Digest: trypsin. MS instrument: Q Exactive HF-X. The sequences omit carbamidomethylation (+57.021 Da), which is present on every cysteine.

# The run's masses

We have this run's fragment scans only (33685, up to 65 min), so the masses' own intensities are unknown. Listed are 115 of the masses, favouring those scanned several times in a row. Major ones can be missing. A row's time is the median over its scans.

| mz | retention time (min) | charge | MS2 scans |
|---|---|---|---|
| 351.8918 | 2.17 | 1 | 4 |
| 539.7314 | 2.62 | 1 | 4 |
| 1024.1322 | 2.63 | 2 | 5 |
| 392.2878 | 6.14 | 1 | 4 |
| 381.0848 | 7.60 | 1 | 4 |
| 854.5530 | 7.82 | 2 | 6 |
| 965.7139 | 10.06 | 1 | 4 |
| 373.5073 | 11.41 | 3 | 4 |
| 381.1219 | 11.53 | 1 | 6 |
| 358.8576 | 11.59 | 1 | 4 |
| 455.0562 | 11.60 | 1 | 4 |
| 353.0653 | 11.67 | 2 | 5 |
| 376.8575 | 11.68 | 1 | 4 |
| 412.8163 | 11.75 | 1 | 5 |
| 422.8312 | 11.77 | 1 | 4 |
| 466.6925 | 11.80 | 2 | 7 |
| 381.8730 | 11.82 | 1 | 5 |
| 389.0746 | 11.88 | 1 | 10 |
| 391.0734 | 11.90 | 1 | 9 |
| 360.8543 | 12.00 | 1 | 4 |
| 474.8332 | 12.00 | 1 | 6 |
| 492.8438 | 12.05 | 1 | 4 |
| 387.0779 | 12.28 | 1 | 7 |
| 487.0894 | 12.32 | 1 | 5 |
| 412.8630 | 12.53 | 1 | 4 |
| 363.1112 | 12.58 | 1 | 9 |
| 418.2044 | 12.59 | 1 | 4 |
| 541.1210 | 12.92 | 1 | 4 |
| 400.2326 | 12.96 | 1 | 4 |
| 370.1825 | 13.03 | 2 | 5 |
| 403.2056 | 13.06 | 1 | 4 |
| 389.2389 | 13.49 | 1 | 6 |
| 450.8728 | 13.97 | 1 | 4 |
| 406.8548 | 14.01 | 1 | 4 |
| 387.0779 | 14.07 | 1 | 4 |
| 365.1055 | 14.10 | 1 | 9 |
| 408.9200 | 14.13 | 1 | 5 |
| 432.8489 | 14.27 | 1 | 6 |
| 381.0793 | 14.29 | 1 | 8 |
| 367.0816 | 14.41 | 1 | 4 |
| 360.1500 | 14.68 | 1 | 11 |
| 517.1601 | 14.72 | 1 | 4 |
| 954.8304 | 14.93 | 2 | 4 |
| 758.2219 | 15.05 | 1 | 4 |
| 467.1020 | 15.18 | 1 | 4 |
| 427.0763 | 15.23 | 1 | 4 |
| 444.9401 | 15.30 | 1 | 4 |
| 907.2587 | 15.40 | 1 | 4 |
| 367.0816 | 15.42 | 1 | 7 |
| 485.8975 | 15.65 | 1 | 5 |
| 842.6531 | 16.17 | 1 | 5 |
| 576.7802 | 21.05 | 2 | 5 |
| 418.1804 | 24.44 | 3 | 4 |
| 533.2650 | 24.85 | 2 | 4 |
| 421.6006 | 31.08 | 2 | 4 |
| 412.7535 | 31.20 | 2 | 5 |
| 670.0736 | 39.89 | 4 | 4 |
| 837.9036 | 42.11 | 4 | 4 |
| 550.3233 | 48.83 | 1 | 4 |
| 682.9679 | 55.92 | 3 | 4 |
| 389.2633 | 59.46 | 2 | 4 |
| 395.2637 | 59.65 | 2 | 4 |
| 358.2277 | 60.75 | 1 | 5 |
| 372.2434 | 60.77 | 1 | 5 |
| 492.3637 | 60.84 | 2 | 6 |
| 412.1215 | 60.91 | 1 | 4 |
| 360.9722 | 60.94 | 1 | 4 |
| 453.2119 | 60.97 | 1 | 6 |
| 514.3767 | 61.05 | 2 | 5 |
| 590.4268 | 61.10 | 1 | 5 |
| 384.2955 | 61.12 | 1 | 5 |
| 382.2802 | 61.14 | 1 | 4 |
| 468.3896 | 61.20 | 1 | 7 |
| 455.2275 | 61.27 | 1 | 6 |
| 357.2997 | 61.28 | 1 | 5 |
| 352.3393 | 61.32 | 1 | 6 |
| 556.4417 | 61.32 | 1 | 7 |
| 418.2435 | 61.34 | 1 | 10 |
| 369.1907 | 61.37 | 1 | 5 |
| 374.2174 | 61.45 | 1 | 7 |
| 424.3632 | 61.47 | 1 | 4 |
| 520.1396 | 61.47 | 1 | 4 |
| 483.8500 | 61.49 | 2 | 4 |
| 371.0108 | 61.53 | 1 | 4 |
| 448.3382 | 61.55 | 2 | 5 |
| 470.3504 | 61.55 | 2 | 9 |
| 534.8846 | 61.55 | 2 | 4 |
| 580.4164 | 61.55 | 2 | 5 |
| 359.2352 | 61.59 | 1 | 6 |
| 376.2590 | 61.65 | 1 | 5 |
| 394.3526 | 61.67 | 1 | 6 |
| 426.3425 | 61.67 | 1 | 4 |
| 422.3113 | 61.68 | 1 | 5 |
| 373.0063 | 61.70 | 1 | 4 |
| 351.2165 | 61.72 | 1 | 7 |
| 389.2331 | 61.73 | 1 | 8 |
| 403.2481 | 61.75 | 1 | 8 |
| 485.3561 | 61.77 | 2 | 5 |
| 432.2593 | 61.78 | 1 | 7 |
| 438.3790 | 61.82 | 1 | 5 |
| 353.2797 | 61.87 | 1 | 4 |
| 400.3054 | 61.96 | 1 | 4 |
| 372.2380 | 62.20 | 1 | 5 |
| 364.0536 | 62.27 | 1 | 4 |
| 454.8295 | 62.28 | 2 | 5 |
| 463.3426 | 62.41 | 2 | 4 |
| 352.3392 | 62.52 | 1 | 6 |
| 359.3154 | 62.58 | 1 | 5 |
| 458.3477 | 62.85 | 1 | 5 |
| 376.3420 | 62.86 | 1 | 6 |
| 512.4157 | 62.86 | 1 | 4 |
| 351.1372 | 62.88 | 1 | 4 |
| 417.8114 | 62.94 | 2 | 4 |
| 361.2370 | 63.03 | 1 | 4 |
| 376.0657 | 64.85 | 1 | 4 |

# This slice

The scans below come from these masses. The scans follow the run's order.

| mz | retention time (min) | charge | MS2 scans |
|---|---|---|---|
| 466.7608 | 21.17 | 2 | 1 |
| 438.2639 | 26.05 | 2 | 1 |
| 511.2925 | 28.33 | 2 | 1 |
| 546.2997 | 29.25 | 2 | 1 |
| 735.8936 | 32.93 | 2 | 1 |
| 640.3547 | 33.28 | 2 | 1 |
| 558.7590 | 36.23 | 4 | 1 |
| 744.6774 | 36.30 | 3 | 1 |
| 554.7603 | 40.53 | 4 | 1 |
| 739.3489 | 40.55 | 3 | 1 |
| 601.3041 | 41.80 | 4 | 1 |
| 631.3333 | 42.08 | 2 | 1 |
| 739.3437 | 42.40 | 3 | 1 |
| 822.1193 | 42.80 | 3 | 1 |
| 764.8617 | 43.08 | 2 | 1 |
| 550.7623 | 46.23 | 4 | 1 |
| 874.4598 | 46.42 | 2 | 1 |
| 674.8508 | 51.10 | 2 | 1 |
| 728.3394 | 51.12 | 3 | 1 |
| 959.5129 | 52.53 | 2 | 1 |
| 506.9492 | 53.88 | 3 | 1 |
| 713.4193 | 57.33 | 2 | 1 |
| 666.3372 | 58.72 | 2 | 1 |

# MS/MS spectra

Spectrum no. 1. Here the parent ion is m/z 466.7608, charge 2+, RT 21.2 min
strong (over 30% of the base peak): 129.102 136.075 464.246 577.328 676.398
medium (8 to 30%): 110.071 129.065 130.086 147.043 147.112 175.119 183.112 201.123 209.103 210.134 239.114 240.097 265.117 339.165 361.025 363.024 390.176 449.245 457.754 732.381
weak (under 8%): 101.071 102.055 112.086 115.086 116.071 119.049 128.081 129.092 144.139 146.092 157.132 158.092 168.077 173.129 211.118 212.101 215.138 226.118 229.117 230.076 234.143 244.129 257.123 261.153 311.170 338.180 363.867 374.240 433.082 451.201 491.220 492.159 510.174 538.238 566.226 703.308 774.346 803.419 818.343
Leading candidate: QQVLSTTR (prob. 0.98)
Fragment assignments: 101.07 = a1, 112.09 = immonium R-NH3, 158.09 = y1-NH3, 175.12 = y1, 239.11 = b2-H2O, 240.10 = b2-NH3, 257.12 = b2, 338.18 = b3-H2O, 339.17 = b3-NH3, 457.75 = prec-H2O^2, 464.25 = y4, 577.33 = y5, 676.40 = y6

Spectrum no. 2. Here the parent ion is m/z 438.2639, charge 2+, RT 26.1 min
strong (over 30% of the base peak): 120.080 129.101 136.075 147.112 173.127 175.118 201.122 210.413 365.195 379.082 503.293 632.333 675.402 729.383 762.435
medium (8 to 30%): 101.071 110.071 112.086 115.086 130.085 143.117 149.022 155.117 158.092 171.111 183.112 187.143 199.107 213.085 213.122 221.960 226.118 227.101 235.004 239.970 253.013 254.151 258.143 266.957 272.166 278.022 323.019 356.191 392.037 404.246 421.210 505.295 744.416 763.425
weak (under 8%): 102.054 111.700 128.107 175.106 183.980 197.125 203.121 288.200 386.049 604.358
Leading candidate: ISAVTSGIK (prob. 0.99)
Fragment assignments: 129.10 = y1-H2O, 130.09 = y1-NH3, 147.11 = y1, 173.13 = a2, 183.11 = b2-H2O, 201.12 = b2, 254.15 = b3-H2O, 258.14 = int(SAV), 272.17 = b3, 404.25 = y4, 505.30 = y5, 604.36 = y6, 675.40 = y7, 744.42 = y8-H2O, 762.44 = y8

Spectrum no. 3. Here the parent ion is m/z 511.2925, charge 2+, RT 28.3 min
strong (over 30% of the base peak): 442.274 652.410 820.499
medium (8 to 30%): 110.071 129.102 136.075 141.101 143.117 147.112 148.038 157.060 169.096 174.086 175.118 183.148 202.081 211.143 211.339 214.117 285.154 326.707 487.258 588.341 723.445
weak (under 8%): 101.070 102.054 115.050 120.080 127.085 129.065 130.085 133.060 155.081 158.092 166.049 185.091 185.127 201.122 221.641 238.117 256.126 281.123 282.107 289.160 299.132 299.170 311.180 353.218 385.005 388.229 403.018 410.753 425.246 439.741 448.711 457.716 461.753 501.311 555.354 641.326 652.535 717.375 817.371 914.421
Leading candidate: NSPAPIPVAR (prob. 0.99)
Fragment assignments: 141.10 = int(PA-CO), 158.09 = y1-NH3, 169.10 = int(PA), 174.09 = a2, 175.12 = y1, 183.15 = int(PI-CO), 185.09 = int(SP), 202.08 = b2, 211.14 = int(PI), 238.12 = int(SPA-H2O), 256.13 = int(SPA), 281.12 = b3-H2O, 282.11 = b3-NH3, 299.13 = b3, 326.71 = y6^2, 410.75 = y8^2, 425.25 = y4-NH3, 442.27 = y4, 555.35 = y5, 652.41 = y6, 723.45 = y7, 820.50 = y8

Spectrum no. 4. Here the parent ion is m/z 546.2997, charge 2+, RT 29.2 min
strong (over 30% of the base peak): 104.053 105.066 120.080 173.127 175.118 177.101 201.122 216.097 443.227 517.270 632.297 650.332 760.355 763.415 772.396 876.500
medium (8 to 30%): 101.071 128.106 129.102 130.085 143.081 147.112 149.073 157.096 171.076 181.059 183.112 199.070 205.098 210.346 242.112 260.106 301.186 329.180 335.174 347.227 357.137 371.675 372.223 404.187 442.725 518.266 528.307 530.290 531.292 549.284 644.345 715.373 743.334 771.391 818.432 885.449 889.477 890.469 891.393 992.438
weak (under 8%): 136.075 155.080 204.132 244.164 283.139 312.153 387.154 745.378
Leading candidate: SQLLTSDTVK (prob. 0.99)
Fragment assignments: 101.07 = immonium Q, 129.10 = y1-H2O, 130.09 = y1-NH3, 147.11 = y1, 199.07 = b2-NH3, 216.10 = b2, 301.19 = a3, 312.15 = b3-NH3, 329.18 = b3, 347.23 = y3, 549.28 = y5, 650.33 = y6, 763.42 = y7, 876.50 = y8

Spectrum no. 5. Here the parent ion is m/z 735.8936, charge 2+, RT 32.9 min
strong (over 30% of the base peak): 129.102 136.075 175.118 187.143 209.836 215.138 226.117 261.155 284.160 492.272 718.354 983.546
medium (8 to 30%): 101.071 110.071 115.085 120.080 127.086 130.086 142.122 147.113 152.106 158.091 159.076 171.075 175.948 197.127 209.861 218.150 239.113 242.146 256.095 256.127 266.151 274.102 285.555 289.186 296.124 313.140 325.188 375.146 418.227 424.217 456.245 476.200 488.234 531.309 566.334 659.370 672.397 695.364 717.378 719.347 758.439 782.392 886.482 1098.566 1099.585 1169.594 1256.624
Leading candidate: LTSADPQVQLEAAK (prob. 0.99)
Fragment assignments: 101.07 = immonium Q, 129.10 = y1-H2O, 130.09 = y1-NH3, 147.11 = y1, 159.08 = int(SA), 187.14 = a2, 197.13 = b2-H2O, 215.14 = b2, 218.15 = y2, 226.12 = int(PQ), 274.10 = int(SAD), 284.16 = b3-H2O, 289.19 = y3, 325.19 = int(PQV), 375.15 = int(TSAD), 418.23 = y4, 488.23 = b5, 492.27 = y9^2, 531.31 = y5, 659.37 = y6, 695.36 = int(PQVQLE), 758.44 = y7, 886.48 = y8, 983.55 = y9, 1098.57 = y10, 1169.59 = y11, 1256.62 = y12

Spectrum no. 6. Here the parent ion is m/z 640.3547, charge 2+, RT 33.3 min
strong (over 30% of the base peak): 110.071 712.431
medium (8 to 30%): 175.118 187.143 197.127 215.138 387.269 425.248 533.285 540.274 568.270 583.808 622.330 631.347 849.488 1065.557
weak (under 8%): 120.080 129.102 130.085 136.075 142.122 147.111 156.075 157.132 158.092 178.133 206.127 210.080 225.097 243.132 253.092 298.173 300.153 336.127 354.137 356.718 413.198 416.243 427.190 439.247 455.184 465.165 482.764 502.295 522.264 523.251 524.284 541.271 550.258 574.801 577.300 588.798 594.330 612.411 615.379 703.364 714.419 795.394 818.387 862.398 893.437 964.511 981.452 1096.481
Leading candidate: LTTDHPIDLVR (prob. 0.99)
Fragment assignments: 110.07 = immonium H, 158.09 = y1-NH3, 175.12 = y1, 187.14 = a2, 197.13 = b2-H2O, 215.14 = b2, 225.10 = int(DH-CO), 253.09 = int(DH), 298.17 = b3-H2O, 336.13 = int(TDH-H2O), 354.14 = int(TDH), 356.72 = y6^2, 387.27 = y3, 413.20 = b4-H2O, 416.24 = y7-H2O^2, 425.25 = y7^2, 455.18 = int(TTDH), 482.76 = y8^2, 502.30 = y4, 524.28 = y9-H2O^2, 533.29 = y9^2, 540.27 = a5, 550.26 = b5-H2O, 568.27 = b5, 574.80 = y10-H2O^2, 583.81 = y10^2, 615.38 = y5, 631.35 = prec-H2O^2, 712.43 = y6, 849.49 = y7, 893.44 = b8, 964.51 = y8, 1065.56 = y9

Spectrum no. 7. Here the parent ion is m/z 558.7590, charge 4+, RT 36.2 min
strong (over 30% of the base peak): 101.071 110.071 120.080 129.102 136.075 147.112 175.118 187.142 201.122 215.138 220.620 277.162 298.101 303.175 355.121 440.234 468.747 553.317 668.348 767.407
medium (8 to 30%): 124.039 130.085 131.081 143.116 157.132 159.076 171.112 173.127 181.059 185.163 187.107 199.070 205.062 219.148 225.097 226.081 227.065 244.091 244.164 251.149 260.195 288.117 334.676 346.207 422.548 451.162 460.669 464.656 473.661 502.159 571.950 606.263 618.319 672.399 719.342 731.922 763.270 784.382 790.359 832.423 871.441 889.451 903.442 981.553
Leading candidate: QDAGM[+15.9949]FDVSHM[+15.9949]TIVDLHGAR (prob. 0.99)
Fragment assignments: 101.07 = a1, 110.07 = immonium H, 120.08 = immonium F, 175.12 = y1, 187.11 = int(VS), 187.14 = int(TI-CO), 205.06 = int(GM[+15.9949]), 215.14 = int(TI), 220.62 = y4^2, 225.10 = int(SH), 226.08 = b2-H2O, 227.07 = b2-NH3, 244.09 = b2, 251.15 = int(LH), 277.16 = y5^2, 298.10 = b3-NH3, 303.18 = y3, 334.68 = y6^2, 355.12 = b4-NH3, 422.55 = y11^3, 440.23 = y4, 502.16 = b5-NH3, 553.32 = y5, 571.95 = y15^3, 668.35 = y6, 763.27 = b7-H2O, 767.41 = y7

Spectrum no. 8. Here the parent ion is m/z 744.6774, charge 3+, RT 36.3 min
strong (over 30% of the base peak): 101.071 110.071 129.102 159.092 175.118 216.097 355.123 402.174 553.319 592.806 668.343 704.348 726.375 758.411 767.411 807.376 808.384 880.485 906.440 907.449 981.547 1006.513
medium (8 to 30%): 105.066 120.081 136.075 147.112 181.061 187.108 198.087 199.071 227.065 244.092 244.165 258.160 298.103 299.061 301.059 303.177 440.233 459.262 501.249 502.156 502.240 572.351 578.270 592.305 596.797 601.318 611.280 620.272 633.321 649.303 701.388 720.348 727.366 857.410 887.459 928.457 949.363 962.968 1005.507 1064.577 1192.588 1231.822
The same neutral mass as scan 7, at another charge and at about the same time. Shared peaks include scan 7's b2, y1, y3, y4, y5, y6 and y7.
Leading candidate: QDAGM[+15.9949]FDVSHM[+15.9949]TIVDLHGAR (prob. 0.99)
Fragment assignments: 101.07 = a1, 110.07 = immonium H, 120.08 = immonium F, 175.12 = y1, 187.11 = int(VS), 216.10 = a2, 227.07 = b2-NH3, 244.09 = b2, 298.10 = b3-NH3, 303.18 = y3, 355.12 = b4-NH3, 440.23 = y4, 502.16 = b5-NH3, 553.32 = y5, 601.32 = y11-CH4SO^2, 633.32 = y11^2, 668.34 = y6, 726.38 = y13^2, 767.41 = y7, 857.41 = y15^2, 880.49 = y8, 949.36 = b9-H2O, 981.55 = y9, 1064.58 = y10-CH4SO

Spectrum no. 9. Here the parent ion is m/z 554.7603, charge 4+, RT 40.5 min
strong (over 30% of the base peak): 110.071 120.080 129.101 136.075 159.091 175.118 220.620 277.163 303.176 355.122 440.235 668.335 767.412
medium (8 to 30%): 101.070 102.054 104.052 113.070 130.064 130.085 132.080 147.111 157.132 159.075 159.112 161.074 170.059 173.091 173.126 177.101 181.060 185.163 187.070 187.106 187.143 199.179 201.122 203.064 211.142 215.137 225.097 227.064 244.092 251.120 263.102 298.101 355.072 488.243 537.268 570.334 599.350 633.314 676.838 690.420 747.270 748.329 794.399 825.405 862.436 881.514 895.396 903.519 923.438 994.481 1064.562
Relative to scan 7, the neutral mass is about 15.99 Da lighter. Shared peaks include scan 7's b2, y1, y3, y4, y4^2, y5^2 and y7.
Leading candidate: QDAGMFDVSHM[+15.9949]TIVDLHGAR (prob. 0.90)
Fragment assignments: 101.07 = a1, 104.05 = immonium M, 110.07 = immonium H, 120.08 = immonium F, 159.08 = int(DA-CO), 159.11 = int(VS-CO), 175.12 = y1, 187.07 = int(DA), 187.11 = int(VS), 187.14 = int(TI-CO), 215.14 = int(TI), 220.62 = y4^2, 225.10 = int(SH), 227.06 = b2-NH3, 244.09 = b2, 263.10 = int(FD), 277.16 = y5^2, 298.10 = b3-NH3, 303.18 = y3, 355.12 = b4-NH3, 440.24 = y4, 633.31 = y11^2, 676.84 = y12^2, 747.27 = b7-H2O, 767.41 = y7

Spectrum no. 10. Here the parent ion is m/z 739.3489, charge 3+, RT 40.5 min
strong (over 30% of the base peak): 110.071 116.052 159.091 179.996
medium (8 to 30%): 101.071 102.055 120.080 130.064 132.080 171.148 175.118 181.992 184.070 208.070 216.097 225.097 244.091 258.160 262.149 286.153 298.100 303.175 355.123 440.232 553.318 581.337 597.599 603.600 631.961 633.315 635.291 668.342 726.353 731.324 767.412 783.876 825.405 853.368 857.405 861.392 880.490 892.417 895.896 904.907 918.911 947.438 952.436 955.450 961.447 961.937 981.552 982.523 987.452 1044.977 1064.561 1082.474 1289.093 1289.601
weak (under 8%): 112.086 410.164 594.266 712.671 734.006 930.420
The same neutral mass as scan 9, in a different charge state and at about the same time. The peaks in common include scan 9's b2, y1, y3, y4, y7 and y11^2.
Leading candidate: QDAGMFDVSHM[+15.9949]TIVDLHGAR (prob. 0.99)
Fragment assignments: 101.07 = a1, 110.07 = immonium H, 112.09 = immonium R-NH3, 120.08 = immonium F, 175.12 = y1, 216.10 = a2, 244.09 = b2, 286.15 = y3-NH3, 298.10 = b3-NH3, 303.18 = y3, 355.12 = b4-NH3, 440.23 = y4, 553.32 = y5, 633.32 = y11^2, 668.34 = y6, 767.41 = y7, 783.88 = y14^2, 857.41 = y15^2, 880.49 = y8, 981.55 = y9

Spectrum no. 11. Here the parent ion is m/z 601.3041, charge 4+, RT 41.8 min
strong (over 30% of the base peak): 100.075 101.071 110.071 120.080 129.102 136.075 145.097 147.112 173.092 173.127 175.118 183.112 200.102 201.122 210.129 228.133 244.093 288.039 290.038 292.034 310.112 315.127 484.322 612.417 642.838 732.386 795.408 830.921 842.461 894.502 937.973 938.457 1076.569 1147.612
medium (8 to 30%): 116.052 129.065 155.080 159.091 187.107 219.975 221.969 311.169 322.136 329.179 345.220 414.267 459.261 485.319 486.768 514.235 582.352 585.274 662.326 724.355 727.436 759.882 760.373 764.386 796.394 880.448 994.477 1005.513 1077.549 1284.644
Leading candidate: AGVTAQDVAAAYHAAYDDKPLVR (prob. 0.90)
Fragment assignments: 101.07 = a2, 110.07 = immonium H, 129.07 = b2, 136.08 = immonium Y, 145.10 = int(TA-CO), 155.08 = int(TA-H2O), 173.09 = int(TA), 173.13 = int(VT-CO), 175.12 = y1, 183.11 = int(VT-H2O), 200.10 = int(AQ), 201.12 = int(VT), 228.13 = b3, 244.09 = int(QD), 311.17 = b4-H2O, 315.13 = int(AQD), 329.18 = b4, 484.32 = y4, 612.42 = y5, 642.84 = y11^2, 724.36 = b8-H2O, 727.44 = y6, 759.88 = y13^2, 795.41 = y14^2, 796.39 = b9-NH3, 830.92 = y15^2, 842.46 = y7, 880.45 = y16^2, 937.97 = y17^2, 938.46 = b11-NH3, 1005.51 = y8, 1076.57 = y9, 1147.61 = y10, 1284.64 = y11

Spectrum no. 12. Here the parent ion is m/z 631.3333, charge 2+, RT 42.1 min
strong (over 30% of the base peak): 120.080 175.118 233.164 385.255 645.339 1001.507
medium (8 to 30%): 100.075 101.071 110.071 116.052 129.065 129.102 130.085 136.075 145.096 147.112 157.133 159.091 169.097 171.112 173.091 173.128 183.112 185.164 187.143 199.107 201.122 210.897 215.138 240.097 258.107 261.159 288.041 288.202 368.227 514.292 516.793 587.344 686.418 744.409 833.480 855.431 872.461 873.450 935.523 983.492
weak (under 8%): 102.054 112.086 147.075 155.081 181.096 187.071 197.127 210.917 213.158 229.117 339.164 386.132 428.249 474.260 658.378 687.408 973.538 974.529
Leading candidate: FIEQVMEPIR (prob. 0.99)
Fragment assignments: 101.07 = immonium Q, 102.05 = immonium E, 112.09 = immonium R-NH3, 120.08 = immonium F, 175.12 = y1, 233.16 = a2, 240.10 = int(EQ-H2O), 258.11 = int(EQ), 261.16 = b2, 288.20 = y2, 368.23 = y3-NH3, 385.26 = y3, 514.29 = y4, 645.34 = y5, 744.41 = y6, 855.43 = y7-NH3, 872.46 = y7, 983.49 = y8-H2O, 1001.51 = y8

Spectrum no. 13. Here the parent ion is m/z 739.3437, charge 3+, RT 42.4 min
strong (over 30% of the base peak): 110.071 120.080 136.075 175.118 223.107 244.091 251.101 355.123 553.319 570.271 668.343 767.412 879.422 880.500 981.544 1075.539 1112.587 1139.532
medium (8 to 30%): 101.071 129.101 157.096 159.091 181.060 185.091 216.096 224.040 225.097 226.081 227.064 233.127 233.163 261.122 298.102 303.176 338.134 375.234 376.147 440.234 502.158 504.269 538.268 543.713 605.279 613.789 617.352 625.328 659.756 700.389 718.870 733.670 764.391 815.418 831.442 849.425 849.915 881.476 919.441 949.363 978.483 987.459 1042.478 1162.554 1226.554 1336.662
Same neutral mass as scan 9, in a different charge state, but 2 min later. A modification may sit on another residue here, which would move the fragments between the two sites. Recurring here: that scan's b2, y1, y3, y4 and y7.
Leading candidate: QDAGM[+15.9949]FDVSHMTIVDLHGAR (prob. 0.99)
Fragment assignments: 101.07 = a1, 110.07 = immonium H, 120.08 = immonium F, 175.12 = y1, 216.10 = a2, 225.10 = int(SH), 226.08 = b2-H2O, 227.06 = b2-NH3, 244.09 = b2, 298.10 = b3-NH3, 303.18 = y3, 355.12 = b4-NH3, 440.23 = y4, 502.16 = b5-NH3, 543.71 = b10-H2O^2, 553.32 = y5, 625.33 = y11^2, 659.76 = b12-H2O^2, 668.34 = y6, 733.67 = prec-NH3^3, 767.41 = y7, 849.43 = y15^2, 880.50 = y8, 949.36 = b9-H2O, 981.54 = y9, 1112.59 = y10, 1336.66 = y12

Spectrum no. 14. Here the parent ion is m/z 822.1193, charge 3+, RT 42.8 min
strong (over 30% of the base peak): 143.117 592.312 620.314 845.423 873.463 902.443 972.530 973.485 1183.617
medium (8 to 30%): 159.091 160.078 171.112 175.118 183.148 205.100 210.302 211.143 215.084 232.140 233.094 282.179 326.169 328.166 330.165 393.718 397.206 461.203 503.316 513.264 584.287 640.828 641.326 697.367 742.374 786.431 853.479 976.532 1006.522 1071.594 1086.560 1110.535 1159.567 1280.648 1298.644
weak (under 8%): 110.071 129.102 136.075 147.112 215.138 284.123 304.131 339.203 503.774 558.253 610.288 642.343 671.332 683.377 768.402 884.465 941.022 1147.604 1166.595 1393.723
Leading candidate: AVGDGLAIRPTDNIVVSPADGTVVK (prob. 0.99)
Fragment assignments: 129.10 = y1-H2O, 143.12 = a2, 147.11 = y1, 171.11 = b2, 215.14 = y4-NH3^2, 284.12 = int(PAD), 393.72 = y8^2, 503.32 = y5, 513.26 = b6, 640.83 = b13^2, 641.33 = b13^2 iso1, 697.37 = b14^2, 786.43 = y8, 853.48 = b9, 873.46 = y9, 884.47 = y17^2, 941.02 = y18^2, 972.53 = y10, 976.53 = y19^2, 1071.59 = y11, 1147.60 = y23^2, 1166.60 = b12, 1280.65 = b13, 1393.72 = b14
Looks chimeric with: MTIDPLAGPQPYQGR [z=2] - 175.12 = y1, 232.14 = y2, 233.09 = b2, 461.20 = b4, 558.25 = b5, 620.31 = y5, 742.37 = b7, 845.42 = y7, 902.44 = y8, 1086.56 = y10, 1183.62 = y11, 1298.64 = y12

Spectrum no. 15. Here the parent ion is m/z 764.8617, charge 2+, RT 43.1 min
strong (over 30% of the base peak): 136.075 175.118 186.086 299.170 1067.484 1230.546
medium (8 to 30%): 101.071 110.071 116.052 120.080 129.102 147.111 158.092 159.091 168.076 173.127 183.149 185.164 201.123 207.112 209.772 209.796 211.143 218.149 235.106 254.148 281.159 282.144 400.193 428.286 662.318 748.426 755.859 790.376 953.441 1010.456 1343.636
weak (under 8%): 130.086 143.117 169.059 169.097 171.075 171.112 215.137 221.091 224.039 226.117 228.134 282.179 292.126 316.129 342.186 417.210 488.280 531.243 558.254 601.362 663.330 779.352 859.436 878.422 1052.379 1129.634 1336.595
Leading candidate: QGIYGGYQSWVDR (prob. 0.99)
Fragment assignments: 101.07 = a1, 136.08 = immonium Y, 143.12 = int(GI-CO), 158.09 = a2, 159.09 = immonium W, 168.08 = b2-H2O, 169.06 = b2-NH3, 171.11 = int(GI), 175.12 = y1, 186.09 = b2, 221.09 = int(YG), 281.16 = b3-H2O, 282.14 = b3-NH3, 292.13 = int(YQ), 299.17 = b3, 662.32 = y5, 755.86 = prec-H2O^2, 790.38 = y6, 953.44 = y7, 1010.46 = y8, 1067.48 = y9, 1230.55 = y10, 1336.60 = b12-H2O, 1343.64 = y11

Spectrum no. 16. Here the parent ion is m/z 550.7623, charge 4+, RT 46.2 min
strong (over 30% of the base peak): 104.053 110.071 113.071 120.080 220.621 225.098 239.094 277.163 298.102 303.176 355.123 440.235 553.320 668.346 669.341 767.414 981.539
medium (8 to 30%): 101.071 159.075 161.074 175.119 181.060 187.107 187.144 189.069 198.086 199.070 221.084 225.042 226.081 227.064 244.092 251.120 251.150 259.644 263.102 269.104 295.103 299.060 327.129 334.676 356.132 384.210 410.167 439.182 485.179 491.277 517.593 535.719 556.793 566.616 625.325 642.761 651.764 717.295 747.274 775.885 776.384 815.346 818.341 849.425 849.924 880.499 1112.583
Compared with scan 13, this peptide measures about 15.99 Da lighter. Recurring here: that scan's y5, y6, y7, y8, y9, y10, y11^2 and y15^2.
Leading candidate: QDAGMFDVSHMTIVDLHGAR (prob. 0.99)
Fragment assignments: 101.07 = a1, 104.05 = immonium M, 110.07 = immonium H, 120.08 = immonium F, 161.07 = int(GM-CO), 175.12 = y1, 187.11 = int(VS), 189.07 = int(GM), 220.62 = y4^2, 225.10 = int(SH), 226.08 = b2-H2O, 227.06 = b2-NH3, 244.09 = b2, 251.15 = int(LH), 263.10 = int(FD), 269.10 = int(HM), 277.16 = y5^2, 298.10 = b3-NH3, 303.18 = y3, 334.68 = y6^2, 355.12 = b4-NH3, 384.21 = y7^2, 440.24 = y4, 485.18 = b5-H2O, 491.28 = y9^2, 517.59 = y14^3, 535.72 = b10-H2O^2, 553.32 = y5, 556.79 = y10^2, 566.62 = y15^3, 625.33 = y11^2, 651.76 = b12-H2O^2, 668.35 = y6, 747.27 = b7-H2O, 767.41 = y7, 775.89 = y14^2, 776.38 = y14^2 iso1, 815.35 = b15-H2O^2, 849.43 = y15^2, 849.92 = y15^2 iso1, 880.50 = y8, 981.54 = y9, 1112.58 = y10

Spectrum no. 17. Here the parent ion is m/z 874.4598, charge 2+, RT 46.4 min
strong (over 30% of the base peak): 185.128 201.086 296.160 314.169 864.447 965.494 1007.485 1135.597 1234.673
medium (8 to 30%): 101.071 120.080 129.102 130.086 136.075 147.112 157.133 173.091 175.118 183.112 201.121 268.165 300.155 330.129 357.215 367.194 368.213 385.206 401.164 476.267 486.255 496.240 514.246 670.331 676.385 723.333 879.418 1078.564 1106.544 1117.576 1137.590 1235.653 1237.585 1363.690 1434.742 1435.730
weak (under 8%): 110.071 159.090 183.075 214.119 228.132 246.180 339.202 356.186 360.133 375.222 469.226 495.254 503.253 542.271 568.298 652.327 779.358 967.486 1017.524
Leading candidate: EALAEVGITGMTVTEVK (prob. 0.99)
Fragment assignments: 129.10 = y1-H2O, 130.09 = y1-NH3, 147.11 = y1, 157.13 = int(AL-CO), 173.09 = a2, 183.08 = b2-H2O, 183.11 = int(TV-H2O), 185.13 = int(AL), 201.09 = b2, 201.12 = int(TV), 246.18 = y2, 296.16 = b3-H2O, 300.16 = int(AEV), 314.17 = b3, 357.22 = y3-H2O, 367.19 = b4-H2O, 375.22 = y3, 385.21 = b4, 476.27 = y4, 486.26 = a5, 496.24 = b5-H2O, 514.25 = b5, 568.30 = y11^2, 652.33 = b7-H2O, 670.33 = b7, 676.39 = y6, 864.45 = y8, 965.49 = y9, 1078.56 = y10, 1117.58 = y11-H2O, 1135.60 = y11, 1234.67 = y12, 1363.69 = y13, 1434.74 = y14

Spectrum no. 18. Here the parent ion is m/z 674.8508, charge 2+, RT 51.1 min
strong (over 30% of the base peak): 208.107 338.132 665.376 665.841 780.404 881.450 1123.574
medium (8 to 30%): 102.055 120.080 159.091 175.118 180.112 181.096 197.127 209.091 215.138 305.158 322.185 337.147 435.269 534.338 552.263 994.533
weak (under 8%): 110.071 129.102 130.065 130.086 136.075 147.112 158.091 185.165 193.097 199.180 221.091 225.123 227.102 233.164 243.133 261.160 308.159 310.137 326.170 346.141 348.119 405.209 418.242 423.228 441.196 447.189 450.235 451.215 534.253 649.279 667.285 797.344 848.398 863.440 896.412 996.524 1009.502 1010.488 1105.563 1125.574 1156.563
Leading candidate: QPELTDMVIFR (prob. 0.99)
Fragment assignments: 102.06 = immonium E, 120.08 = immonium F, 158.09 = y1-NH3, 175.12 = y1, 197.13 = int(LT-H2O), 208.11 = b2-H2O, 209.09 = b2-NH3, 215.14 = int(LT), 225.12 = int(EL-H2O), 227.10 = int(PE), 233.16 = int(IF-CO), 243.13 = int(EL), 261.16 = int(IF), 305.16 = y2-NH3, 322.19 = y2, 337.15 = b3-H2O, 338.13 = b3-NH3, 346.14 = int(DMV), 348.12 = int(TDM), 418.24 = y3-NH3, 435.27 = y3, 447.19 = int(TDMV), 450.24 = b4-H2O, 451.22 = b4-NH3, 534.34 = y4, 552.26 = b5-NH3, 665.38 = y5, 665.84 = prec-H2O^2, 667.29 = b6-NH3, 780.40 = y6, 797.34 = b7-H2O, 863.44 = y7-H2O, 881.45 = y7, 896.41 = b8-H2O, 994.53 = y8, 1009.50 = b9-H2O, 1010.49 = b9-NH3, 1105.56 = y9-H2O, 1123.57 = y9, 1156.56 = b10-H2O

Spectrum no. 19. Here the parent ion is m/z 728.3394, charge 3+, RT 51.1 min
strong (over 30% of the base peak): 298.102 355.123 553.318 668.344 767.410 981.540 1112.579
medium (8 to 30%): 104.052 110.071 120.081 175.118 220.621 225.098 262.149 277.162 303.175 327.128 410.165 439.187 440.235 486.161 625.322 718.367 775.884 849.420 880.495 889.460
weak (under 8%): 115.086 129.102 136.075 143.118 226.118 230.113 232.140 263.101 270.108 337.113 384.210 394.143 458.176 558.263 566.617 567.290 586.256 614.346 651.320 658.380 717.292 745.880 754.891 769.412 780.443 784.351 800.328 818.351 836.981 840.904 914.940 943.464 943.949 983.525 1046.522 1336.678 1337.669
Relative to scan 16, this peptide measures about 17.02 Da lighter. Shared peaks include scan 16's y7, y7^2, y8, y9, y10, y11^2, y14^2 and y15^2.
Leading candidate: [-17.0265]-QDAGMFDVSHMTIVDLHGAR (prob. 0.99)
Fragment assignments: 104.05 = immonium M, 110.07 = immonium H, 120.08 = immonium F, 175.12 = y1, 220.62 = y4^2, 225.10 = int(SH), 263.10 = int(FD), 270.11 = a3, 277.16 = y5^2, 298.10 = b3, 303.18 = y3, 327.13 = a4, 337.11 = b4-H2O, 355.12 = b4, 384.21 = y7^2, 394.14 = int(MFD), 440.24 = y4, 486.16 = b5, 553.32 = y5, 625.32 = y11^2, 651.32 = y6-NH3, 668.34 = y6, 718.37 = y13^2, 767.41 = y7, 775.88 = y14^2, 840.90 = y15-NH3^2, 849.42 = y15^2, 880.50 = y8, 914.94 = y16^2, 981.54 = y9, 1112.58 = y10, 1336.68 = y12

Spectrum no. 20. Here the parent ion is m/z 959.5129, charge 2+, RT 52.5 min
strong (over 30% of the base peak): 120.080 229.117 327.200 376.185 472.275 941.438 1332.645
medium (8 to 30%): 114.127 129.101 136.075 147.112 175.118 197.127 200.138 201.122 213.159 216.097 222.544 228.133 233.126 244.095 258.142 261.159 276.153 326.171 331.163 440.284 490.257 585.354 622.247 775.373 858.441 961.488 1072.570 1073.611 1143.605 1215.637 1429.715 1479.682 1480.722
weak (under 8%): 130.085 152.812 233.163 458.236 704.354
Leading candidate: DLFISQAALTGESLPVEK (prob. 0.99)
Fragment assignments: 120.08 = immonium F, 129.10 = y1-H2O, 130.09 = y1-NH3, 147.11 = y1, 197.13 = int(PV), 201.12 = a2, 216.10 = int(SQ), 229.12 = b2, 233.16 = int(LF-CO), 258.14 = y2-H2O, 261.16 = int(LF), 276.15 = y2, 326.17 = int(PVE), 376.19 = b3, 472.28 = y4, 585.35 = y5, 704.35 = b6, 858.44 = y8, 1072.57 = y10, 1143.61 = y11, 1429.72 = b14-NH3

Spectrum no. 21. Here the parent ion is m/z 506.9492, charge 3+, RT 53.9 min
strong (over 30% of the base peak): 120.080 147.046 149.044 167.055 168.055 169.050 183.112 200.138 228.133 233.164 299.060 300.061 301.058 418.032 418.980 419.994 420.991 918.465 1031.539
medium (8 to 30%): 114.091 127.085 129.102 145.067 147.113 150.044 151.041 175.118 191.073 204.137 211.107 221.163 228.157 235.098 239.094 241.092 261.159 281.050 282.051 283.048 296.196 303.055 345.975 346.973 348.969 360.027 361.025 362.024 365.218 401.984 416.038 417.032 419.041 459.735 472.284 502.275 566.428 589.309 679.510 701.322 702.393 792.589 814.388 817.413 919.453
Leading candidate: LNIFLTDLSHFAK (prob. 0.99)
Fragment assignments: 120.08 = immonium F, 129.10 = y1-H2O, 147.11 = y1, 183.11 = y3^2, 200.14 = a2, 211.11 = b2-NH3, 228.13 = b2, 365.22 = y3, 459.74 = y8^2, 502.28 = y4, 589.31 = y5, 702.39 = y6, 817.41 = y7, 918.47 = y8, 1031.54 = y9

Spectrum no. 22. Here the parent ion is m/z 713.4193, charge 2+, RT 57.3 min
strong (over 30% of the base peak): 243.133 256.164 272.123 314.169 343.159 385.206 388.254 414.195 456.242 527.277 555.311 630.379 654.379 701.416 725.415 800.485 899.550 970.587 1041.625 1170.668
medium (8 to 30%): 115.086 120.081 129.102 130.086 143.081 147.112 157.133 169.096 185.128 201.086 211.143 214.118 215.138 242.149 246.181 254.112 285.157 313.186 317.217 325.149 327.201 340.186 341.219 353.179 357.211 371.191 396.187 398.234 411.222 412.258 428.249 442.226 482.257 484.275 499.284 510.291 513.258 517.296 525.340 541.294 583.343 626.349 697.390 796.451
Leading candidate: AAIEAAVVALEAAVK (prob. 0.99)
Fragment assignments: 115.09 = a2, 129.10 = y1-H2O, 130.09 = y1-NH3, 143.08 = b2, 147.11 = y1, 157.13 = int(AI-CO), 185.13 = int(AI), 201.09 = int(EA), 215.14 = int(IE-CO), 242.15 = int(AAV), 243.13 = int(IE), 246.18 = y2, 254.11 = int(EAA-H2O), 256.16 = b3, 272.12 = int(EAA), 314.17 = int(AIE), 317.22 = y3, 341.22 = int(AAVV), 357.21 = a4, 371.19 = int(EAAV), 385.21 = b4, 388.25 = y4, 428.25 = a5, 456.24 = b5, 499.28 = y5-H2O, 517.30 = y5, 527.28 = b6, 626.35 = b7, 630.38 = y6, 701.42 = y7, 725.42 = b8, 796.45 = b9, 800.49 = y8, 899.55 = y9, 970.59 = y10, 1041.63 = y11, 1170.67 = y12

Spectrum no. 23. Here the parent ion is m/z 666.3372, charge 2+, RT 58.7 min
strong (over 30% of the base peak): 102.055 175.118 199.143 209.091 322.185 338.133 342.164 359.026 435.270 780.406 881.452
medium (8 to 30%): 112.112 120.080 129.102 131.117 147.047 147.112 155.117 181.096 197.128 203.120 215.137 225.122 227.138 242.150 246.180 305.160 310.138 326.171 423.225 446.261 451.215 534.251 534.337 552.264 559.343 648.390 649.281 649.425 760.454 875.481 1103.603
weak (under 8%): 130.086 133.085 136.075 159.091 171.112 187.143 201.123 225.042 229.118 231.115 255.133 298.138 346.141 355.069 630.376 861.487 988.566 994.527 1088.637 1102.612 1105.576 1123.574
Against scan 18, the neutral mass is about 17.03 Da lighter. The peaks in common include that scan's y1, y2, y3, y4, y6, y7, y8 and y9.
Leading candidate: [-17.0265]-QPELTDMVIFR (prob. 0.99)
Fragment assignments: 102.06 = immonium E, 120.08 = immonium F, 175.12 = y1, 181.10 = a2, 187.14 = int(LT-CO), 197.13 = int(LT-H2O), 203.12 = int(MV-CO), 209.09 = b2, 215.14 = int(LT), 231.12 = int(MV), 305.16 = y2-NH3, 310.14 = a3, 322.19 = y2, 338.13 = b3, 346.14 = int(DMV), 435.27 = y3, 451.22 = b4, 534.25 = b5-H2O, 534.34 = y4, 552.26 = b5, 649.28 = b6-H2O, 780.41 = y6, 881.45 = y7, 994.53 = y8, 1123.57 = y9

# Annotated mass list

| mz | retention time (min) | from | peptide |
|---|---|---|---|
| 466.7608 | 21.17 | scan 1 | QQVLSTTR |
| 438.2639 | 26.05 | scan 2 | ISAVTSGIK |
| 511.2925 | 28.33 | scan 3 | NSPAPIPVAR |
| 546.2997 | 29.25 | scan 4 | SQLLTSDTVK |
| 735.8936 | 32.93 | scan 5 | LTSADPQVQLEAAK |
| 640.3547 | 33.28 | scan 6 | LTTDHPIDLVR |
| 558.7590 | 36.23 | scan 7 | QDAGM[+15.9949]FDVSHM[+15.9949]TIVDLHGAR |
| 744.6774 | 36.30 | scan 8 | QDAGM[+15.9949]FDVSHM[+15.9949]TIVDLHGAR |
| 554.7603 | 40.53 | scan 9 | QDAGMFDVSHM[+15.9949]TIVDLHGAR |
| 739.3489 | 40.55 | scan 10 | QDAGMFDVSHM[+15.9949]TIVDLHGAR |
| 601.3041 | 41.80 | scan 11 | AGVTAQDVAAAYHAAYDDKPLVR |
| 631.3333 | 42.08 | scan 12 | FIEQVMEPIR |
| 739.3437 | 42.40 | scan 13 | QDAGM[+15.9949]FDVSHMTIVDLHGAR |
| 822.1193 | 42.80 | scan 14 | AVGDGLAIRPTDNIVVSPADGTVVK |
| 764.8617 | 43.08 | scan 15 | QGIYGGYQSWVDR |
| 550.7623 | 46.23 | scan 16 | QDAGMFDVSHMTIVDLHGAR |
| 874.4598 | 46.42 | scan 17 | EALAEVGITGMTVTEVK |
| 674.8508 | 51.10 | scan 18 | QPELTDMVIFR |
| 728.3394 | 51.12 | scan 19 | [-17.0265]-QDAGMFDVSHMTIVDLHGAR |
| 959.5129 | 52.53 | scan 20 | DLFISQAALTGESLPVEK |
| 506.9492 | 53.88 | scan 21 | LNIFLTDLSHFAK |
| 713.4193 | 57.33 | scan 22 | AAIEAAVVALEAAVK |
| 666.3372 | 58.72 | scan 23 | [-17.0265]-QPELTDMVIFR |